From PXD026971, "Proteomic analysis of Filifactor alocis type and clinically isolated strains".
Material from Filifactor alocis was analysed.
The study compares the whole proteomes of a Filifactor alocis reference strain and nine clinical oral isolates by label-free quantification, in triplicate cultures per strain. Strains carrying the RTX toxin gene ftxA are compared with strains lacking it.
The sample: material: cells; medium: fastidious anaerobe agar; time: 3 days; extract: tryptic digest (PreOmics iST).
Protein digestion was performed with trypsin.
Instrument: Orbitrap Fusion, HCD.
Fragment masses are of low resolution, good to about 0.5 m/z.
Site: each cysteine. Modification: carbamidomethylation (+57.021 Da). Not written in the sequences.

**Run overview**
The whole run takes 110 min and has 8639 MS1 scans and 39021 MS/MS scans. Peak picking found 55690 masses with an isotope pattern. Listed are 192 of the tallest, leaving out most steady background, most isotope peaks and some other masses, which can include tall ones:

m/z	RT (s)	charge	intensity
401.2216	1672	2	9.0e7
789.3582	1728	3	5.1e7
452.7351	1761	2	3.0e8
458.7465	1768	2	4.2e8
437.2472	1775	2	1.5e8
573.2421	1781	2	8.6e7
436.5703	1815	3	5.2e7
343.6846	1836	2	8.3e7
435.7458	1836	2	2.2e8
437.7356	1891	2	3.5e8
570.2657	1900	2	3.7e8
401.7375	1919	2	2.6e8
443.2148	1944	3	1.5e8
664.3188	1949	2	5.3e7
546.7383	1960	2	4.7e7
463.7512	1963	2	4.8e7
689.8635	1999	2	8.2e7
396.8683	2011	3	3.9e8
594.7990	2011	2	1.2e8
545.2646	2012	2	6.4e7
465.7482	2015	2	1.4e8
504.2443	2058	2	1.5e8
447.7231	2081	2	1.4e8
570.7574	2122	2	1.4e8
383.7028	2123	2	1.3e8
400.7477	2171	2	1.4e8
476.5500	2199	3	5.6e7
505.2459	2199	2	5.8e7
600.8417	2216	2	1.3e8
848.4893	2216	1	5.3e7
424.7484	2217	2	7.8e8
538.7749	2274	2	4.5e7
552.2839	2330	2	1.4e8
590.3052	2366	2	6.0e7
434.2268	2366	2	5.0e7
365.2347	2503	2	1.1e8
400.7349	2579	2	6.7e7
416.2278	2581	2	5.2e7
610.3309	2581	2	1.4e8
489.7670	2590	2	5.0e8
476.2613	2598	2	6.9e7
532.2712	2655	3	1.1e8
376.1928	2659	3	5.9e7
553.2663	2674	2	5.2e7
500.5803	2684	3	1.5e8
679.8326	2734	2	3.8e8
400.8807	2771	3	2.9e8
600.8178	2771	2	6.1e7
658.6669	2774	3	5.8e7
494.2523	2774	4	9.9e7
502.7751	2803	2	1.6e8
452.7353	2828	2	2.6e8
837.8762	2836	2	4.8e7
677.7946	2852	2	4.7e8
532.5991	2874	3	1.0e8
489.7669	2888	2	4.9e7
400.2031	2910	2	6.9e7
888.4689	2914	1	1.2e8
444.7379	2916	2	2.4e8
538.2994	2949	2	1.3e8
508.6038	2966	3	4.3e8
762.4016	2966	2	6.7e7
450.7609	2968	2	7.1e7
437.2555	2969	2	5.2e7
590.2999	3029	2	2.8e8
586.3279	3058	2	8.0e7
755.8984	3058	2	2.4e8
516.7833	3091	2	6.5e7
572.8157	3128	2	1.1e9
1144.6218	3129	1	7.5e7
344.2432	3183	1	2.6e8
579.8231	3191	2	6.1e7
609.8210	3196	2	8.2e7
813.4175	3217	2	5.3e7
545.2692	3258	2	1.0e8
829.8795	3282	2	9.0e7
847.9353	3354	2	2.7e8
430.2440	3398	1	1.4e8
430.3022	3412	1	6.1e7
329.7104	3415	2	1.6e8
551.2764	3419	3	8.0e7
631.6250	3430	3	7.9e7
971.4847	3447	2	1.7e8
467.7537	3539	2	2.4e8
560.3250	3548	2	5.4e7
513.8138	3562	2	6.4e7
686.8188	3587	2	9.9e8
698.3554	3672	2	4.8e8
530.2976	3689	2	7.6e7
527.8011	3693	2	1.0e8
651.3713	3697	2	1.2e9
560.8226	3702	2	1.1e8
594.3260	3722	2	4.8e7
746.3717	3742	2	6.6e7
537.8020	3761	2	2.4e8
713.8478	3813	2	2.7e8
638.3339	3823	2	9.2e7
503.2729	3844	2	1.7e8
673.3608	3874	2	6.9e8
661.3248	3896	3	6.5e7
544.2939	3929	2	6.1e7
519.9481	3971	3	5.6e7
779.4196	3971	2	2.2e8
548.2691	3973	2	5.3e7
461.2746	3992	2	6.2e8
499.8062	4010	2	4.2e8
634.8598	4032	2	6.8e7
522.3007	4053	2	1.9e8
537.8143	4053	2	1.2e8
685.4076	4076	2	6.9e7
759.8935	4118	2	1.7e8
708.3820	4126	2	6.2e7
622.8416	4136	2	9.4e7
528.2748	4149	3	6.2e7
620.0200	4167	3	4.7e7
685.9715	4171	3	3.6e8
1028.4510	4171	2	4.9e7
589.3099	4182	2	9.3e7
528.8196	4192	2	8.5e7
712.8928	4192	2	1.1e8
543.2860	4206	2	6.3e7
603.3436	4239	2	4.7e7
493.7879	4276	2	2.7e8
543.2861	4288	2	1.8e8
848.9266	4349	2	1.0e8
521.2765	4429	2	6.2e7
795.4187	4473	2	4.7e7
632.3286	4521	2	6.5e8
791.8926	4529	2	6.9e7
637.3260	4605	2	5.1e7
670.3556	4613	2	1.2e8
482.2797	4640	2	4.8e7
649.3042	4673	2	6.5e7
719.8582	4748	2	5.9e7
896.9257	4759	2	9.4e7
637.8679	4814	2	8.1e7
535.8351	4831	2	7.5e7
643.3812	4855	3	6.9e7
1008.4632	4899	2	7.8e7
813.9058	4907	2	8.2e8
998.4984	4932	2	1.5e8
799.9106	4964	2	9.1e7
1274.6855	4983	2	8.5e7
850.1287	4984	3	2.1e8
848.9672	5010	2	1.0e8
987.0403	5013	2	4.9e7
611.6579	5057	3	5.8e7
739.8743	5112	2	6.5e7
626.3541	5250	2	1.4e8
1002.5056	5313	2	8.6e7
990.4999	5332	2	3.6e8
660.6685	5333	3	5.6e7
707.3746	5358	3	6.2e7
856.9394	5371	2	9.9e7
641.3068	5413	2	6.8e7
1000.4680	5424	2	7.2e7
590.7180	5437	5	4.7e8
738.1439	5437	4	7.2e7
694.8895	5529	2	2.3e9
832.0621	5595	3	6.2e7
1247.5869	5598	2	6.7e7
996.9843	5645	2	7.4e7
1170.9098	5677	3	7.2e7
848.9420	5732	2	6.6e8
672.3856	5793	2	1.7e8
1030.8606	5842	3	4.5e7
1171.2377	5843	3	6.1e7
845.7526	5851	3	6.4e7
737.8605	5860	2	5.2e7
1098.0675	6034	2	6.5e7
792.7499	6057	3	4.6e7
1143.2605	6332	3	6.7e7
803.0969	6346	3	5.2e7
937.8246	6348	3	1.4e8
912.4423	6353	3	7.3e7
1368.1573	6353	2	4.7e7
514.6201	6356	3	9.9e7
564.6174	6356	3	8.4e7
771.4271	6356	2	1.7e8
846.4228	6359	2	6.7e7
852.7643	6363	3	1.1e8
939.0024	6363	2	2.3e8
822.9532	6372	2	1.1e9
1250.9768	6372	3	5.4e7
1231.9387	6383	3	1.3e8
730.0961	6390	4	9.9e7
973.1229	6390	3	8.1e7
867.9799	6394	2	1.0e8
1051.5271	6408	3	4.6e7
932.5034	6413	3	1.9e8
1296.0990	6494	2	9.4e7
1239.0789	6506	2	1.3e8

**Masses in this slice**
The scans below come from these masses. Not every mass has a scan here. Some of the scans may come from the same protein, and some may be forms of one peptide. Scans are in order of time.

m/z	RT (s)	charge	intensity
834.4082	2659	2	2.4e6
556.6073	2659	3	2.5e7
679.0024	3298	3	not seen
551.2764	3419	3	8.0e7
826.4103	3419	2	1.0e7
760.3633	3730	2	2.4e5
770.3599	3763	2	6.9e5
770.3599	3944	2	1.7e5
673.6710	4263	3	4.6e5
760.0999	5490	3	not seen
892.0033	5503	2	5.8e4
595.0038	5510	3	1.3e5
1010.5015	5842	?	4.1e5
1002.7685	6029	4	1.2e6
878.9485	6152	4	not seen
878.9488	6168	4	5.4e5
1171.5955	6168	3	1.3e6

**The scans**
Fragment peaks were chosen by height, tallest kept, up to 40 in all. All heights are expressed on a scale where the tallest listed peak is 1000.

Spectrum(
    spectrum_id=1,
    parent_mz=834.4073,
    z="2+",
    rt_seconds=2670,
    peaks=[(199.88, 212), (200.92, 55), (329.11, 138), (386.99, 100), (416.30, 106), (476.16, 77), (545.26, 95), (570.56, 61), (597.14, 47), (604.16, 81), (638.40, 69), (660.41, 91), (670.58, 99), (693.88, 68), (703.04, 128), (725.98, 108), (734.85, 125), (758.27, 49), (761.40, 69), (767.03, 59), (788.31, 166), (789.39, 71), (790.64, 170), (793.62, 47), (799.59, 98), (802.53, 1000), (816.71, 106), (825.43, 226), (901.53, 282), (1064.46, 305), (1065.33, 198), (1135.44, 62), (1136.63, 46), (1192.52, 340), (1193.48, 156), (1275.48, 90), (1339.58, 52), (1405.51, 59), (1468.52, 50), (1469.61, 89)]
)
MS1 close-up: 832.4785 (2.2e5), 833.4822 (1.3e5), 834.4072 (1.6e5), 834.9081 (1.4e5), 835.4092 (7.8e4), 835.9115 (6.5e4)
Rank 1: AQEM(ox)GAYLQDELRK, probability 99%
Source protein: Acetylornithine aminotransferase (argD, D6GTY0)
Labelled peaks: 416.30 (y3+ +LRK) | 545.26 (y4+ +E) | 660.41 (y5+ +D) | 788.31 (y6+ +Q) | 901.53 (y7+ +L) | 1064.46 (y8+ +Y) | 1135.44 (y9+ +A) | 1192.52 (y10+ +G) | 1339.58 (y11+ +M(ox)) | 670.58 (y11++) | 1468.52 (y12+ +E) | 734.85 (y12++) | 329.11 (b3+ +AQE) | 476.16 (b4+ +M(ox)) | 604.16 (b6+ +GA) | 761.40 (b13++) | 725.98 (y12-H2O++) | 825.43 (prec-H2O++) | 789.39 (y6+ isotope) | 1065.33 (y8+ isotope) | 1136.63 (y9+ isotope) | 1193.48 (y10+ isotope)

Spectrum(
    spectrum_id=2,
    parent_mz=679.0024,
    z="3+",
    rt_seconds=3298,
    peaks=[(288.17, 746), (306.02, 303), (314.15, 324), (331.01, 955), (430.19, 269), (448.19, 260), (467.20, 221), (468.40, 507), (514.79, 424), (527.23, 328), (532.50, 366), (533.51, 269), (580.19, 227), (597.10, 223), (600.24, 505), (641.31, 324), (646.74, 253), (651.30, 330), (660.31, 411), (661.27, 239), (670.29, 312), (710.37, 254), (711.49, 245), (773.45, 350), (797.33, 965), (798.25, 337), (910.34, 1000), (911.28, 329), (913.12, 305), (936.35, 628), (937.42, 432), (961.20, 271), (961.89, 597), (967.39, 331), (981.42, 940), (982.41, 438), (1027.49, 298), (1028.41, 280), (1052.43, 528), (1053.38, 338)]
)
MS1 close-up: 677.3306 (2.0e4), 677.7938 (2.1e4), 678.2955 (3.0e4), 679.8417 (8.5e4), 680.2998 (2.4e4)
Rank 1: LPERAQEM(ox)GAYLQDELR, probability 99%
Source protein: Acetylornithine aminotransferase (argD, D6GTY0)
Labelled peaks: 288.17 (y2+ +LR) | 660.31 (y5+ +QDE) | 773.45 (y6+ +L) | 936.35 (y7+ +Y) | 913.12 (y15++) | 961.89 (y16++ +P) | 514.79 (b9++) | 532.50 (y4+ or y9++) | 937.42 (y7+ isotope)

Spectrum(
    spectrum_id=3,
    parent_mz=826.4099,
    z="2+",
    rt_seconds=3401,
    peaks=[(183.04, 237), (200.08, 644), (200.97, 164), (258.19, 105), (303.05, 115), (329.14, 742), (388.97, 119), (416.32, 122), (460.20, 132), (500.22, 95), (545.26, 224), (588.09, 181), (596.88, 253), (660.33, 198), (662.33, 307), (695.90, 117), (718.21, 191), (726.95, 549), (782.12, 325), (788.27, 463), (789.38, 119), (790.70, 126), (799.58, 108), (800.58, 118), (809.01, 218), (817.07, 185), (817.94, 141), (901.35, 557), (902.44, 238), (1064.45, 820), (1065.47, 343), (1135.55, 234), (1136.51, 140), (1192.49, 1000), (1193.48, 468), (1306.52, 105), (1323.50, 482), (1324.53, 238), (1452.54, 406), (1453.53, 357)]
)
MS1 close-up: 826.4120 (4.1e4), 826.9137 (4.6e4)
Compared with scan 1, this peptide measures about 15.99 Da lighter. The peaks in common include scan 1's y3+, y4+, y5+, y6+, y7+, y8+, y9+ and y10+. Moved by the same mass, divided by the ion's charge: scan 1's b4+ to 460.20, b6+ to 588.09, y11+ to 1323.50, y11++ to 662.33, y12+ to 1452.54.
Rank 1: AQEMGAYLQDELRK, probability 99%
Source protein: Acetylornithine aminotransferase (argD, D6GTY0)
Labelled peaks: 303.05 (y2+ +RK) | 416.32 (y3+ +L) | 545.26 (y4+ +E) | 660.33 (y5+ +D) | 788.27 (y6+ +Q) | 901.35 (y7+ +L) | 1064.45 (y8+ +Y) | 1135.55 (y9+ +A) | 1192.49 (y10+ +G) | 596.88 (y10++) | 1323.50 (y11+ +M) | 662.33 (y11++) | 1452.54 (y12+ +E) | 726.95 (y12++) | 790.70 (y13++ +Q) | 200.08 (b2+ +AQ) | 329.14 (b3+ +E) | 460.20 (b4+ +M) | 588.09 (b6+ +GA) | 1306.52 (y11-NH3+) | 183.04 (b2-NH3+) | 817.07 (prec-H2O++) | 789.38 (y6+ isotope) | 902.44 (y7+ isotope) | 1065.47 (y8+ isotope) | 1136.51 (y9+ isotope) | 1193.48 (y10+ isotope) | 1324.53 (y11+ isotope) | 1453.53 (y12+ isotope)

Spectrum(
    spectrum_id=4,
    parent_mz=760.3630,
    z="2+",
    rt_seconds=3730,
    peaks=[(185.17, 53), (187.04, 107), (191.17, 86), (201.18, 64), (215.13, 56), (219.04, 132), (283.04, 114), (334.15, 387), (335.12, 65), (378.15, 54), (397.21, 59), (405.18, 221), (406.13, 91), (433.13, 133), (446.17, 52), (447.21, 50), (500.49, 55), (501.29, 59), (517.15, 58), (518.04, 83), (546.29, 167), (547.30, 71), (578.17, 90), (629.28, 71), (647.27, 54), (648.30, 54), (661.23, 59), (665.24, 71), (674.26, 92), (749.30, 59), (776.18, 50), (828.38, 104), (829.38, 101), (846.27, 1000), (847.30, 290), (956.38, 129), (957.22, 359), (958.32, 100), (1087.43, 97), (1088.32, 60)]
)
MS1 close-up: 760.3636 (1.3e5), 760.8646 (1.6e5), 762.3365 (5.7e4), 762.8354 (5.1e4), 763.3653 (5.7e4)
Rank 1: FADVLQPGNHGTTY, probability 99%
Source protein: Acetylornithine aminotransferase (argD, D6GTY0)
Labelled peaks: 283.04 (y2+ +TY) | 578.17 (y5+ +HGT) | 749.30 (y7+ +GN) | 846.27 (y8+ +P) | 1087.43 (y10+ +LQ) | 219.04 (b2+ +FA) | 334.15 (b3+ +D) | 433.13 (b4+ +V) | 546.29 (b5+ +L) | 674.26 (b6+ +Q) | 828.38 (b8+ +PG) | 956.38 (y9-H2O+) | 201.18 (b2-H2O+) | 191.17 (a2+) | 405.18 (a4+) | 547.30 (b5+ isotope) | 847.30 (y8+ isotope) | 1088.32 (y10+ isotope)

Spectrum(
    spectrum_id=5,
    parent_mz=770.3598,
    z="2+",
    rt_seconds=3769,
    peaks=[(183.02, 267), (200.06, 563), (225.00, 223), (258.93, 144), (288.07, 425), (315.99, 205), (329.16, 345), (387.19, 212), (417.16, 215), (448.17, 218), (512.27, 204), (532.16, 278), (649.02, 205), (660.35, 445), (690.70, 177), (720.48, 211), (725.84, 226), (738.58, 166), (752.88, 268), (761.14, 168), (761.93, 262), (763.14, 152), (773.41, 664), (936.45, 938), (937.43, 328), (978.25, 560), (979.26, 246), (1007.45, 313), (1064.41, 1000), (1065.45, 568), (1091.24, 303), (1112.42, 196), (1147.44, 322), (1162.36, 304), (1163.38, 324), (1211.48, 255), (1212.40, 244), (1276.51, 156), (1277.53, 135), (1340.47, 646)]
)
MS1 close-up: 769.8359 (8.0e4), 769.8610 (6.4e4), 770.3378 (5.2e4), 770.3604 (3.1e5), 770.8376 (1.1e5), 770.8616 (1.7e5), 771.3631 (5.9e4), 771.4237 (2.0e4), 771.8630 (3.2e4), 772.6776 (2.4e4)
Relative to scan 1, the neutral mass is about 128.10 Da lighter. Recurring here: scan 1's b3+. Moved by the same mass: scan 1's y3+ to 288.07 (y2+ here), y4+ to 417.16 (y3+ here), y5+ to 532.16 (y4+ here), y6+ to 660.35 (y5+ here), y7+ to 773.41 (y6+ here).
Rank 1: AQEM(ox)GAYLQDELR, probability 99%
Source protein: Acetylornithine aminotransferase (argD, D6GTY0)
Labelled peaks: 288.07 (y2+ +LR) | 417.16 (y3+ +E) | 532.16 (y4+ +D) | 660.35 (y5+ +Q) | 773.41 (y6+ +L) | 387.19 (y6++) | 936.45 (y7+ +Y) | 1007.45 (y8+ +A) | 1064.41 (y9+ +G) | 1211.48 (y10+ +M(ox)) | 1340.47 (y11+ +E) | 200.06 (b2+ +AQ) | 329.16 (b3+ +E) | 725.84 (y12-H2O++) | 183.02 (b2-NH3+) | 448.17 (a4+) | 761.14 (prec-H2O++) | 937.43 (y7+ isotope) | 1065.45 (y9+ isotope) | 1212.40 (y10+ isotope)

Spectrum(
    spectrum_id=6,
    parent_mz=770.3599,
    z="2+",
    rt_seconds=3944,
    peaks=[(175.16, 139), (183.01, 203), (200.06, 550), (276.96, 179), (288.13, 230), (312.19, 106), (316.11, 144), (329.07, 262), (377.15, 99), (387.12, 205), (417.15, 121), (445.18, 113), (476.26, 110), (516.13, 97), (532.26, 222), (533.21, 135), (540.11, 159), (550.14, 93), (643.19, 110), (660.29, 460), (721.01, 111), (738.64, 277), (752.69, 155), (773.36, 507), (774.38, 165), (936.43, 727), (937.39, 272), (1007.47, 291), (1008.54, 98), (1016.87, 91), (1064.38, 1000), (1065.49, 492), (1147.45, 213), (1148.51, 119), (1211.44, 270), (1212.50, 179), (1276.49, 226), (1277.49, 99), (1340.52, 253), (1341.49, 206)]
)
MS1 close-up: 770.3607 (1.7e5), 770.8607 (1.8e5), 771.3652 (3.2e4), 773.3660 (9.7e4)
The same precursor as scan 5, but 3 min later. Recurring here: scan 5's y5+, y6+, y6++, y7+, y8+, y9+, y10+ and y11+.
Rank 1: AQEM(ox)GAYLQDELR, probability 99%
Source protein: Acetylornithine aminotransferase (argD, D6GTY0)
Labelled peaks: 175.16 (y1+ +R) | 288.13 (y2+ +L) | 417.15 (y3+ +E) | 532.26 (y4+ +D) | 660.29 (y5+ +Q) | 773.36 (y6+ +L) | 387.12 (y6++) | 936.43 (y7+ +Y) | 1007.47 (y8+ +A) | 1064.38 (y9+ +G) | 1211.44 (y10+ +M(ox)) | 1340.52 (y11+ +E) | 200.06 (b2+ +AQ) | 329.07 (b3+ +E) | 476.26 (b4+ +M(ox)) | 643.19 (y5-NH3+) | 183.01 (b2-NH3+) | 312.19 (b3-NH3+) | 516.13 (b5-NH3+) | 774.38 (y6+ isotope) | 937.39 (y7+ isotope) | 1008.54 (y8+ isotope) | 1065.49 (y9+ isotope) | 1212.50 (y10+ isotope) | 1341.49 (y11+ isotope)

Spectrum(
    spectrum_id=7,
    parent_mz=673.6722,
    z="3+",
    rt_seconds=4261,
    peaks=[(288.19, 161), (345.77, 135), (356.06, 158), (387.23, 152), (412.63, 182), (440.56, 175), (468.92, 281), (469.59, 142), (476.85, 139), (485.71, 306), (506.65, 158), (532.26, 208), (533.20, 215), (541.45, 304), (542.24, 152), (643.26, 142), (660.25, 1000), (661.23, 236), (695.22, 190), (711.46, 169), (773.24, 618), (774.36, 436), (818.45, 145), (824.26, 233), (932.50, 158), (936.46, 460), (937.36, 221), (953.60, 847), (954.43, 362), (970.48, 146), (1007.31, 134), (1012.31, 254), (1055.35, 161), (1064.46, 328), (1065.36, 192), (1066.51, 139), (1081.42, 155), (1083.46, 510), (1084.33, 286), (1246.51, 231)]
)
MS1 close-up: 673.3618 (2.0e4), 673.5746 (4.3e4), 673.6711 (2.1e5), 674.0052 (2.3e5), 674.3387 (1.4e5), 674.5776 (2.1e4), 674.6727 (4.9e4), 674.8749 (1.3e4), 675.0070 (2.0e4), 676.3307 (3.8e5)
Relative to scan 2, this peptide measures about 15.99 Da lighter. The peaks in common include that scan's y2+, y5+, y6+ and y7+. Shifted by that mass, divided by the ion's charge: that scan's b9++ to 506.65, y16++ to 953.60.
Rank 1: LPERAQEMGAYLQDELR, probability 99%
Source protein: Acetylornithine aminotransferase (argD, D6GTY0)
Labelled peaks: 288.19 (y2+ +LR) | 532.26 (y4+ +DE) | 660.25 (y5+ +Q) | 773.24 (y6+ +L) | 387.23 (y6++) | 936.46 (y7+ +Y) | 1007.31 (y8+ +A) | 1064.46 (y9+ +G) | 953.60 (y16++) | 695.22 (b6+) | 824.26 (b7+ +E) | 412.63 (b7++) | 1012.31 (b9+ +MG) | 506.65 (b9++) | 1083.46 (b10+ +A) | 1246.51 (b11+ +Y) | 643.26 (y5-NH3+) | 533.20 (y9++ or b10-H2O++) | 661.23 (y5+ isotope) | 937.36 (y7+ isotope) | 1065.36 (y9+ isotope) | 1084.33 (b10+ isotope)

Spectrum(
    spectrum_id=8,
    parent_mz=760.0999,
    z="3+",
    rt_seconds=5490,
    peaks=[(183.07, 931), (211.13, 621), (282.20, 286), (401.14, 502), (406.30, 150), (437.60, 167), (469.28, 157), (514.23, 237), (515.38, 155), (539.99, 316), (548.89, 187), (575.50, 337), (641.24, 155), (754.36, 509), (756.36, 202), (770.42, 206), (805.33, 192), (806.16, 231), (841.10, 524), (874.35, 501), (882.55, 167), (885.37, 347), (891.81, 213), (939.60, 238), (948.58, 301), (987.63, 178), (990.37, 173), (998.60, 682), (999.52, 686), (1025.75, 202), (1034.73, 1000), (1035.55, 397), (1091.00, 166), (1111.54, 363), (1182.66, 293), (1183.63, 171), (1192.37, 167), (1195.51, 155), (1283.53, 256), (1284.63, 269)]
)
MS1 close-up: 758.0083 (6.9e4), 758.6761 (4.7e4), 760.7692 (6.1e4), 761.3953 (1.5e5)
Rank 1: PIATNTAAAALTAIIENKLPER, probability 99%
Source protein: Acetylornithine aminotransferase (argD, D6GTY0)
Labelled peaks: 401.14 (y3+ +PER) | 514.23 (y4+ +L) | 756.36 (y6+ +NK) | 885.37 (y7+ +E) | 998.60 (y8+ +I) | 1111.54 (y9+ +I) | 1182.66 (y10+ +A) | 1283.53 (y11+ +T) | 770.42 (y14++ +AAL) | 805.33 (y15++ +A) | 841.10 (y16++ +A) | 891.81 (y17++ +T) | 948.58 (y18++ +N) | 999.52 (y19++ +T) | 1034.73 (y20++ +A) | 1091.00 (y21++ +I) | 211.13 (b2+ +PI) | 282.20 (b3+ +A) | 406.30 (b9++) | 548.89 (b12++ +ALT) | 1025.75 (y20-H2O++) | 539.99 (b12-H2O++) | 575.50 (b13-H2O++) | 183.07 (a2+) | 469.28 (a5+) | 641.24 (b14++ or a7+) | 882.55 (b10+ or y17-H2O++) | 939.60 (b19++ or y18-H2O++) | 754.36 (prec-H2O+++) | 1183.63 (y10+ isotope)

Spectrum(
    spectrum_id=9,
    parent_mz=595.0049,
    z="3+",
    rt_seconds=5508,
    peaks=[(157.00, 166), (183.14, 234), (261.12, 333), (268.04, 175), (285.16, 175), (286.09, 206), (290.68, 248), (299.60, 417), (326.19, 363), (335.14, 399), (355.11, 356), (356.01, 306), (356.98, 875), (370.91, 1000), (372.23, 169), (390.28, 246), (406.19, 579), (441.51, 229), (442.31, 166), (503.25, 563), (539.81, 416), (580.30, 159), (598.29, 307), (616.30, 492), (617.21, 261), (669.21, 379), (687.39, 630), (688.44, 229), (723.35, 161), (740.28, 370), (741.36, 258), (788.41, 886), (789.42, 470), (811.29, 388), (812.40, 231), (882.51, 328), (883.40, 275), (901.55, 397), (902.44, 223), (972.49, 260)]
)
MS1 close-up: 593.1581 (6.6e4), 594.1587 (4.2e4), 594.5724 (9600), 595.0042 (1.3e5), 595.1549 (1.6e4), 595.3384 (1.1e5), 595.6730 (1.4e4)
Against scan 8, the neutral mass is about 495.29 Da lighter. Recurring here: scan 8's b9++. Shifted by that mass: that scan's y6+ to 261.12 (y2+ here), y7+ to 390.28 (y3+ here), y8+ to 503.25 (y4+ here), y9+ to 616.30 (y5+ here), y10+ to 687.39 (y6+ here).
Rank 1: PIATNTAAAALTAIIENK, probability 99%
Source protein: Acetylornithine aminotransferase (argD, D6GTY0)
Labelled peaks: 261.12 (y2+ +NK) | 390.28 (y3+ +E) | 503.25 (y4+ +I) | 616.30 (y5+ +I) | 687.39 (y6+ +A) | 788.41 (y7+ +T) | 901.55 (y8+ +L) | 972.49 (y9+ +A) | 598.29 (b6+) | 669.21 (b7+ +A) | 740.28 (b8+ +A) | 811.29 (b9+ +A) | 406.19 (b9++) | 882.51 (b10+ +A) | 441.51 (b10++) | 372.23 (y3-H2O+) | 580.30 (b6-H2O+) | 723.35 (b8-NH3+) | 539.81 (b12-H2O++) | 183.14 (a2+) | 617.21 (y5+ isotope) | 688.44 (y6+ isotope) | 789.42 (y7+ isotope) | 812.40 (b9+ isotope) | 902.44 (y8+ isotope)

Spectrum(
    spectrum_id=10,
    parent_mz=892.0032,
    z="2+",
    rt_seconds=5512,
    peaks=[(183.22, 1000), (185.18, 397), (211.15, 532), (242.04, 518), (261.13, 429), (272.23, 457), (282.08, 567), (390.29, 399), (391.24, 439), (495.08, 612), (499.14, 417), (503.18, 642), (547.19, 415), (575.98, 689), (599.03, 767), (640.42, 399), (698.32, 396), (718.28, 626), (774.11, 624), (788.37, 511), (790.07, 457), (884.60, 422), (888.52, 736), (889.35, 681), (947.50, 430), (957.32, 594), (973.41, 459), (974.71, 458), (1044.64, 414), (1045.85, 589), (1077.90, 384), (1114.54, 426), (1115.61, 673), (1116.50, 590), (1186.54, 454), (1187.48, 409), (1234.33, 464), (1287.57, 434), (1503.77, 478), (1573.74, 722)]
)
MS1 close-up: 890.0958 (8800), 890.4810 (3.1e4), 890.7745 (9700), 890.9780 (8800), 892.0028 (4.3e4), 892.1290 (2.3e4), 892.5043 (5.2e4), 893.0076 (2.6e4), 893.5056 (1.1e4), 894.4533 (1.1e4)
The same neutral mass as scan 9, in a different charge state and at about the same time. Recurring here: scan 9's y2+, y3+, y4+ and y7+.
Rank 1: PIATNTAAAALTAIIENK, probability 90%
Source protein: Acetylornithine aminotransferase (argD, D6GTY0)
Labelled peaks: 261.13 (y2+ +NK) | 390.29 (y3+ +E) | 503.18 (y4+ +I) | 788.37 (y7+ +TAI) | 1114.54 (y11+) | 211.15 (b2+ +PI) | 282.08 (b3+ +A) | 183.22 (a2+)

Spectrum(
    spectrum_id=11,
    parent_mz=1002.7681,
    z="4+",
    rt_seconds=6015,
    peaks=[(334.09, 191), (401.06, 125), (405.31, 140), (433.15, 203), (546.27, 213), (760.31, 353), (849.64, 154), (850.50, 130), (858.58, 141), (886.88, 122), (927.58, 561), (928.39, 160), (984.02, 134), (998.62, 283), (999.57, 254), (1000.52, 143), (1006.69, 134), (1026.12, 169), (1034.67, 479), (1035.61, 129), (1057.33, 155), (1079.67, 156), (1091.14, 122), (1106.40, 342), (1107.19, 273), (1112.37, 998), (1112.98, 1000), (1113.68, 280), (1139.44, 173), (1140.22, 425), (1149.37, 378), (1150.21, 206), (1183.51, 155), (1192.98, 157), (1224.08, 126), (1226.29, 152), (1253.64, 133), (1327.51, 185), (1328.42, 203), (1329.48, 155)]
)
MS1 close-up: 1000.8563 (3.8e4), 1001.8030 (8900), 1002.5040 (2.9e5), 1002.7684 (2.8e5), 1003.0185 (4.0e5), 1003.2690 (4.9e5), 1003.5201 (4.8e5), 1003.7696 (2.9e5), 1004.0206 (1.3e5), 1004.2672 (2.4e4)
Rank 1: FADVLQPGN(deam)HGTTYGGNPIATNTAAAALTAIIENKLPER, probability 25% / FADVLQPGNHGTTYGGNPIATN(deam)TAAAALTAIIENKLPER, probability 15% / FADVLQPGNHGTTYGGNPIATNTAAAALTAIIEN(deam)KLPER, probability 10% / FADVLQ(deam)PGNHGTTYGGNPIATNTAAAALTAIIENKLPER, probability 10%
Source protein: Acetylornithine aminotransferase (argD, D6GTY0), if the peptide is right
Labelled peaks for the leading candidate: 401.06 (y3+ +PER) | 998.62 (y8+) | 1034.67 (y20++) | 1091.14 (y21++ +I) | 1139.44 (y22++ +P) | 760.31 (y22+++) | 1253.64 (y25++ +GGN) | 1112.37 (y33+++) | 1192.98 (y35+++ +LQ) | 334.09 (b3+ +FAD) | 433.15 (b4+ +V) | 546.27 (b5+ +L) | 1006.69 (b20++) | 1057.33 (b21++ +T)

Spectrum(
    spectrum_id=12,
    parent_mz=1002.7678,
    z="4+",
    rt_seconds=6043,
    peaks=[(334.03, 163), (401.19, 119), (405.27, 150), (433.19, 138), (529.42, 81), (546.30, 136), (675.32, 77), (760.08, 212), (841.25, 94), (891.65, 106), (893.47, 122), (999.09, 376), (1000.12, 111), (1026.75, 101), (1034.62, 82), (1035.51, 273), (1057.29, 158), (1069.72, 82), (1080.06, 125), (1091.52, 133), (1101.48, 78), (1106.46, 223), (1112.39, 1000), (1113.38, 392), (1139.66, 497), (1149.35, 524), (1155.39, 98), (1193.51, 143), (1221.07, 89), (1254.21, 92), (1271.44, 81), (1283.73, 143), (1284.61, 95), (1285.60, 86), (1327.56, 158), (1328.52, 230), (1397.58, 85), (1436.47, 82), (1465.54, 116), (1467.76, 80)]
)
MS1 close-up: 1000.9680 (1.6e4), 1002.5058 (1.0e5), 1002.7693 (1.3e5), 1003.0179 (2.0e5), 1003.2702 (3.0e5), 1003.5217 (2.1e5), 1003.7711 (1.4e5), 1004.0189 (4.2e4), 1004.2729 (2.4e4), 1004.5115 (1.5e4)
Rank 1: FADVLQ(deam)PGNHGTTYGGNPIATNTAAAALTAIIENKLPER, probability 45% / FADVLQPGNHGTTYGGN(deam)PIATNTAAAALTAIIENKLPER, probability 25% / FADVLQPGN(deam)HGTTYGGNPIATNTAAAALTAIIENKLPER, probability 10%
Source protein: Acetylornithine aminotransferase (argD, D6GTY0), if the peptide is right
Labelled peaks for the leading candidate: 401.19 (y3+ +PER) | 1283.73 (y11+) | 1467.76 (y13+ +AL) | 841.25 (y16++ +AAA) | 891.65 (y17++ +T) | 999.09 (y19++ +TN) | 1034.62 (y20++ +A) | 1091.52 (y21++ +I) | 1139.66 (y22++ +P) | 760.08 (y22+++) | 1436.47 (y28++) | 1112.39 (y33+++) | 334.03 (b3+ +FAD) | 433.19 (b4+ +V) | 546.30 (b5+ +L) | 675.32 (b6+ +Q(deam)) | 1057.29 (b21++) | 1271.44 (b26++) | 1284.61 (y11+ isotope)

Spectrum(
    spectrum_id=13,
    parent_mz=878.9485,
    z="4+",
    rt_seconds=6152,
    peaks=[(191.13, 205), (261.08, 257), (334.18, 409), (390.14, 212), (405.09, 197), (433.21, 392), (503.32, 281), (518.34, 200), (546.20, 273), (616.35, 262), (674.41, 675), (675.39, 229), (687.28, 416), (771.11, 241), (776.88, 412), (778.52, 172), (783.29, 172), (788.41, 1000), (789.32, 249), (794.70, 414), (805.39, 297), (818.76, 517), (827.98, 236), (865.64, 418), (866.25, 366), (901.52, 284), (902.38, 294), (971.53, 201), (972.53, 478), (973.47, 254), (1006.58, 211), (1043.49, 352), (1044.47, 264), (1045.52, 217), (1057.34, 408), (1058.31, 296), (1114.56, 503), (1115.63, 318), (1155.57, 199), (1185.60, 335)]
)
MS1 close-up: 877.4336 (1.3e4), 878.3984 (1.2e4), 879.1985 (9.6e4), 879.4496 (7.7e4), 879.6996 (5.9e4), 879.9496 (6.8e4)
Rank 1: FADVLQPGNHGTTYGGN(deam)PIATNTAAAALTAIIENK, probability 35% / FADVLQPGNHGTTYGGNPIATN(deam)TAAAALTAIIENK, probability 30% / FADVLQPGN(deam)HGTTYGGNPIATNTAAAALTAIIENK, probability 20% / FADVLQ(deam)PGNHGTTYGGNPIATNTAAAALTAIIENK, probability 5%
Source protein: Acetylornithine aminotransferase (argD, D6GTY0)
Labelled peaks for the leading candidate: 261.08 (y2+ +NK) | 390.14 (y3+ +E) | 503.32 (y4+ +I) | 616.35 (y5+ +I) | 687.28 (y6+ +A) | 788.41 (y7+ +T) | 901.52 (y8+ +L) | 972.53 (y9+ +A) | 1043.49 (y10+ +A) | 1114.56 (y11+ +A) | 1185.60 (y12+ +A) | 334.18 (b3+ +FAD) | 433.21 (b4+ +V) | 546.20 (b5+ +L) | 674.41 (b6+ +Q) | 865.64 (b17++) | 1057.34 (b21++) | 1155.57 (b23-H2O++) | 191.13 (a2+) | 518.34 (a5+) | 1006.58 (b20++ or y21++) | 675.39 (b6+ isotope) | 789.32 (y7+ isotope) | 973.47 (y9+ isotope) | 1044.47 (y10+ isotope) | 1115.63 (y11+ isotope)

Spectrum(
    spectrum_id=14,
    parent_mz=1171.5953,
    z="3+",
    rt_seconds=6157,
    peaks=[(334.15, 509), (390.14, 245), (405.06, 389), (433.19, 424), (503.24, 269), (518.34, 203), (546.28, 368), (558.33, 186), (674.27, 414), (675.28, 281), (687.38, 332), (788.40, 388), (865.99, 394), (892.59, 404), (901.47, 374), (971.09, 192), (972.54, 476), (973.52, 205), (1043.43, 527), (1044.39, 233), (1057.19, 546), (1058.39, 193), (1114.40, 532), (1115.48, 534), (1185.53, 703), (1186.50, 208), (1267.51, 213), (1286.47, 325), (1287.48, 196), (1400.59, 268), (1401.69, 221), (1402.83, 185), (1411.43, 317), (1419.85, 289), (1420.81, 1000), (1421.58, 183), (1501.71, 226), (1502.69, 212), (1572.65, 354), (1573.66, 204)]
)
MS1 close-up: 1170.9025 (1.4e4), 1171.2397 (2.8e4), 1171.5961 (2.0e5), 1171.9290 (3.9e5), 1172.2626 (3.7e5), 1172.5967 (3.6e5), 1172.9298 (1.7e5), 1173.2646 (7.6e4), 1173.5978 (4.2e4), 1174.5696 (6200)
Rank 1: FADVLQ(deam)PGNHGTTYGGNPIATNTAAAALTAIIENK, probability 30% / FADVLQPGN(deam)HGTTYGGNPIATNTAAAALTAIIENK, probability 25% / FADVLQPGNHGTTYGGNPIATN(deam)TAAAALTAIIENK, probability 20% / FADVLQPGNHGTTYGGN(deam)PIATNTAAAALTAIIENK, probability 10%
Source protein: Acetylornithine aminotransferase (argD, D6GTY0)
Labelled peaks for the leading candidate: 390.14 (y3+ +ENK) | 503.24 (y4+ +I) | 687.38 (y6+ +AI) | 788.40 (y7+ +T) | 901.47 (y8+ +L) | 972.54 (y9+ +A) | 1043.43 (y10+ +A) | 1185.53 (y12+ +AA) | 1400.59 (y14+ +NT) | 1501.71 (y15+ +T) | 1572.65 (y16+ +A) | 1419.85 (y29++) | 334.15 (b3+ +FAD) | 433.19 (b4+ +V) | 546.28 (b5+ +L) | 865.99 (b17++) | 971.09 (b19++ +PI) | 1057.19 (b21++ +AT) | 518.34 (a5+) | 1114.40 (b22++ or y11+) | 973.52 (y9+ isotope) | 1044.39 (y10+ isotope) | 1186.50 (y12+ isotope) | 1401.69 (y14+ isotope) | 1573.66 (y16+ isotope)

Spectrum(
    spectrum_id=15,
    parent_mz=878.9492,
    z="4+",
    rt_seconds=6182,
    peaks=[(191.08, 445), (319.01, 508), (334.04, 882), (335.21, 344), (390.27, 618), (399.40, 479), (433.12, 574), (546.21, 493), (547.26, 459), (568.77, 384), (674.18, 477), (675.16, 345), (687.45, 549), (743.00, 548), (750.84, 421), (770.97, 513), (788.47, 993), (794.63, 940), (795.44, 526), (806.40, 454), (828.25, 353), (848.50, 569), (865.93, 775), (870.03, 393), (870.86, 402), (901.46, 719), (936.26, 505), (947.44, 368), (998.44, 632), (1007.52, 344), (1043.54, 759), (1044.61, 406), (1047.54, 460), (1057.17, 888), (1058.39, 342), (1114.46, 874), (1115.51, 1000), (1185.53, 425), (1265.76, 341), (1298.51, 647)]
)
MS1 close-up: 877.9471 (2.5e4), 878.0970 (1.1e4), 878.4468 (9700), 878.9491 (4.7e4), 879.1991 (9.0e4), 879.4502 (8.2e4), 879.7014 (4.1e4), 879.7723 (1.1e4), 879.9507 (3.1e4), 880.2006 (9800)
Rank 1: FADVLQPGNHGTTYGGN(deam)PIATNTAAAALTAIIENK, probability 30% / FADVLQ(deam)PGNHGTTYGGNPIATNTAAAALTAIIENK, probability 20% / FADVLQPGN(deam)HGTTYGGNPIATNTAAAALTAIIENK, probability 20% / FADVLQPGNHGTTYGGNPIATN(deam)TAAAALTAIIENK, probability 5%
Source protein: Acetylornithine aminotransferase (argD, D6GTY0), if the peptide is right
Labelled peaks for the leading candidate: 390.27 (y3+ +ENK) | 687.45 (y6+ +AII) | 788.47 (y7+ +T) | 901.46 (y8+ +L) | 1043.54 (y10+ +AA) | 1114.46 (y11+ +A) | 1185.53 (y12+ +A) | 947.44 (y29+++) | 334.04 (b3+ +FAD) | 433.12 (b4+ +V) | 546.21 (b5+ +L) | 674.18 (b6+ +Q) | 828.25 (b8+ +PG) | 568.77 (b11++ +NHG) | 865.93 (b17++) | 1057.17 (b21++) | 191.08 (a2+) | 1044.61 (y10+ isotope)

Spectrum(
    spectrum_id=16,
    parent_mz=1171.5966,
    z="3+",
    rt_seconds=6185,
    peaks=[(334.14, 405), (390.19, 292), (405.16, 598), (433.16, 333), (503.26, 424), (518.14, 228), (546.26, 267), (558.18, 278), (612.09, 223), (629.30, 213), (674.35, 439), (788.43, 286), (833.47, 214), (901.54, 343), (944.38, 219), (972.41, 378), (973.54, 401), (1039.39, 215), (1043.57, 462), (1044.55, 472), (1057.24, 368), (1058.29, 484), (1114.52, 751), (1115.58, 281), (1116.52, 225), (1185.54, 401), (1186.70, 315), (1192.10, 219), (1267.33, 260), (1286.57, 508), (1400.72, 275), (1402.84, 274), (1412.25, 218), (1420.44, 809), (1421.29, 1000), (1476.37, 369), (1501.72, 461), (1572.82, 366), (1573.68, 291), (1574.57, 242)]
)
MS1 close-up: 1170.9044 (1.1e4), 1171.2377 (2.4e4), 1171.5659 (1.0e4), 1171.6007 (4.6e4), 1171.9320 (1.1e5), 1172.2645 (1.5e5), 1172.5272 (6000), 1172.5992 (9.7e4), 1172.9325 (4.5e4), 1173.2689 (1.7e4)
Rank 1: FADVLQPGN(deam)HGTTYGGNPIATNTAAAALTAIIENK, probability 40% / FADVLQPGNHGTTYGGN(deam)PIATNTAAAALTAIIENK, probability 35%
Source protein: Acetylornithine aminotransferase (argD, D6GTY0), if the peptide is right
Labelled peaks for the leading candidate: 390.19 (y3+ +ENK) | 503.26 (y4+ +I) | 788.43 (y7+ +TAI) | 901.54 (y8+ +L) | 972.41 (y9+ +A) | 1043.57 (y10+ +A) | 1114.52 (y11+ +A) | 558.18 (y11++) | 1185.54 (y12+ +A) | 1286.57 (y13+ +T) | 1400.72 (y14+ +N) | 1501.72 (y15+ +T) | 1572.82 (y16+ +A) | 1420.44 (y29++) | 334.14 (b3+ +FAD) | 433.16 (b4+ +V) | 546.26 (b5+ +L) | 674.35 (b6+ +Q) | 1057.24 (b21++) | 405.16 (a4+) | 1115.58 (y11+ isotope) | 1186.70 (y12+ isotope) | 1573.68 (y16+ isotope)

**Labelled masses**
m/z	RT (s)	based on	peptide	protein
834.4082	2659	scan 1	AQEM(ox)GAYLQDELRK	argD
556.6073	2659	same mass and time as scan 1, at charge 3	AQEM(ox)GAYLQDELRK	argD
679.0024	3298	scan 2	LPERAQEM(ox)GAYLQDELR	argD
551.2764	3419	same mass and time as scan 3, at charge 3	AQEMGAYLQDELRK	argD
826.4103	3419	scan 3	AQEMGAYLQDELRK	argD
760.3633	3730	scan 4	FADVLQPGNHGTTY	argD
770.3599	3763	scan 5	AQEM(ox)GAYLQDELR	argD
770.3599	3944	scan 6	AQEM(ox)GAYLQDELR	argD
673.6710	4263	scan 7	LPERAQEMGAYLQDELR	argD
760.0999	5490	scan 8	PIATNTAAAALTAIIENKLPER	argD
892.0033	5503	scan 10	PIATNTAAAALTAIIENK	argD
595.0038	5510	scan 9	PIATNTAAAALTAIIENK	argD
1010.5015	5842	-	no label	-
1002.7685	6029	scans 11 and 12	FADVLQ(deam)PGNHGTTYGGNPIATNTAAAALTAIIENKLPER (only a guess)	argD, if the peptide is right
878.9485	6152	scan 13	FADVLQPGNHGTTYGGN(deam)PIATNTAAAALTAIIENK (site uncertain)	argD
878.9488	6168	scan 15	FADVLQPGNHGTTYGGN(deam)PIATNTAAAALTAIIENK (only a guess)	argD, if the peptide is right
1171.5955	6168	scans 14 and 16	FADVLQPGN(deam)HGTTYGGNPIATNTAAAALTAIIENK (only a guess)	argD, if the peptide is right

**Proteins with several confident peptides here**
- Scans 1, 2, 3, 4, 5, 6, 7, 8, 9, 10, 13 and 14: 7 peptides of Acetylornithine aminotransferase (argD, D6GTY0). These scans cover residues 274-326 of its 404 residues. Scans 11, 12, 15 and 16 may belong here too.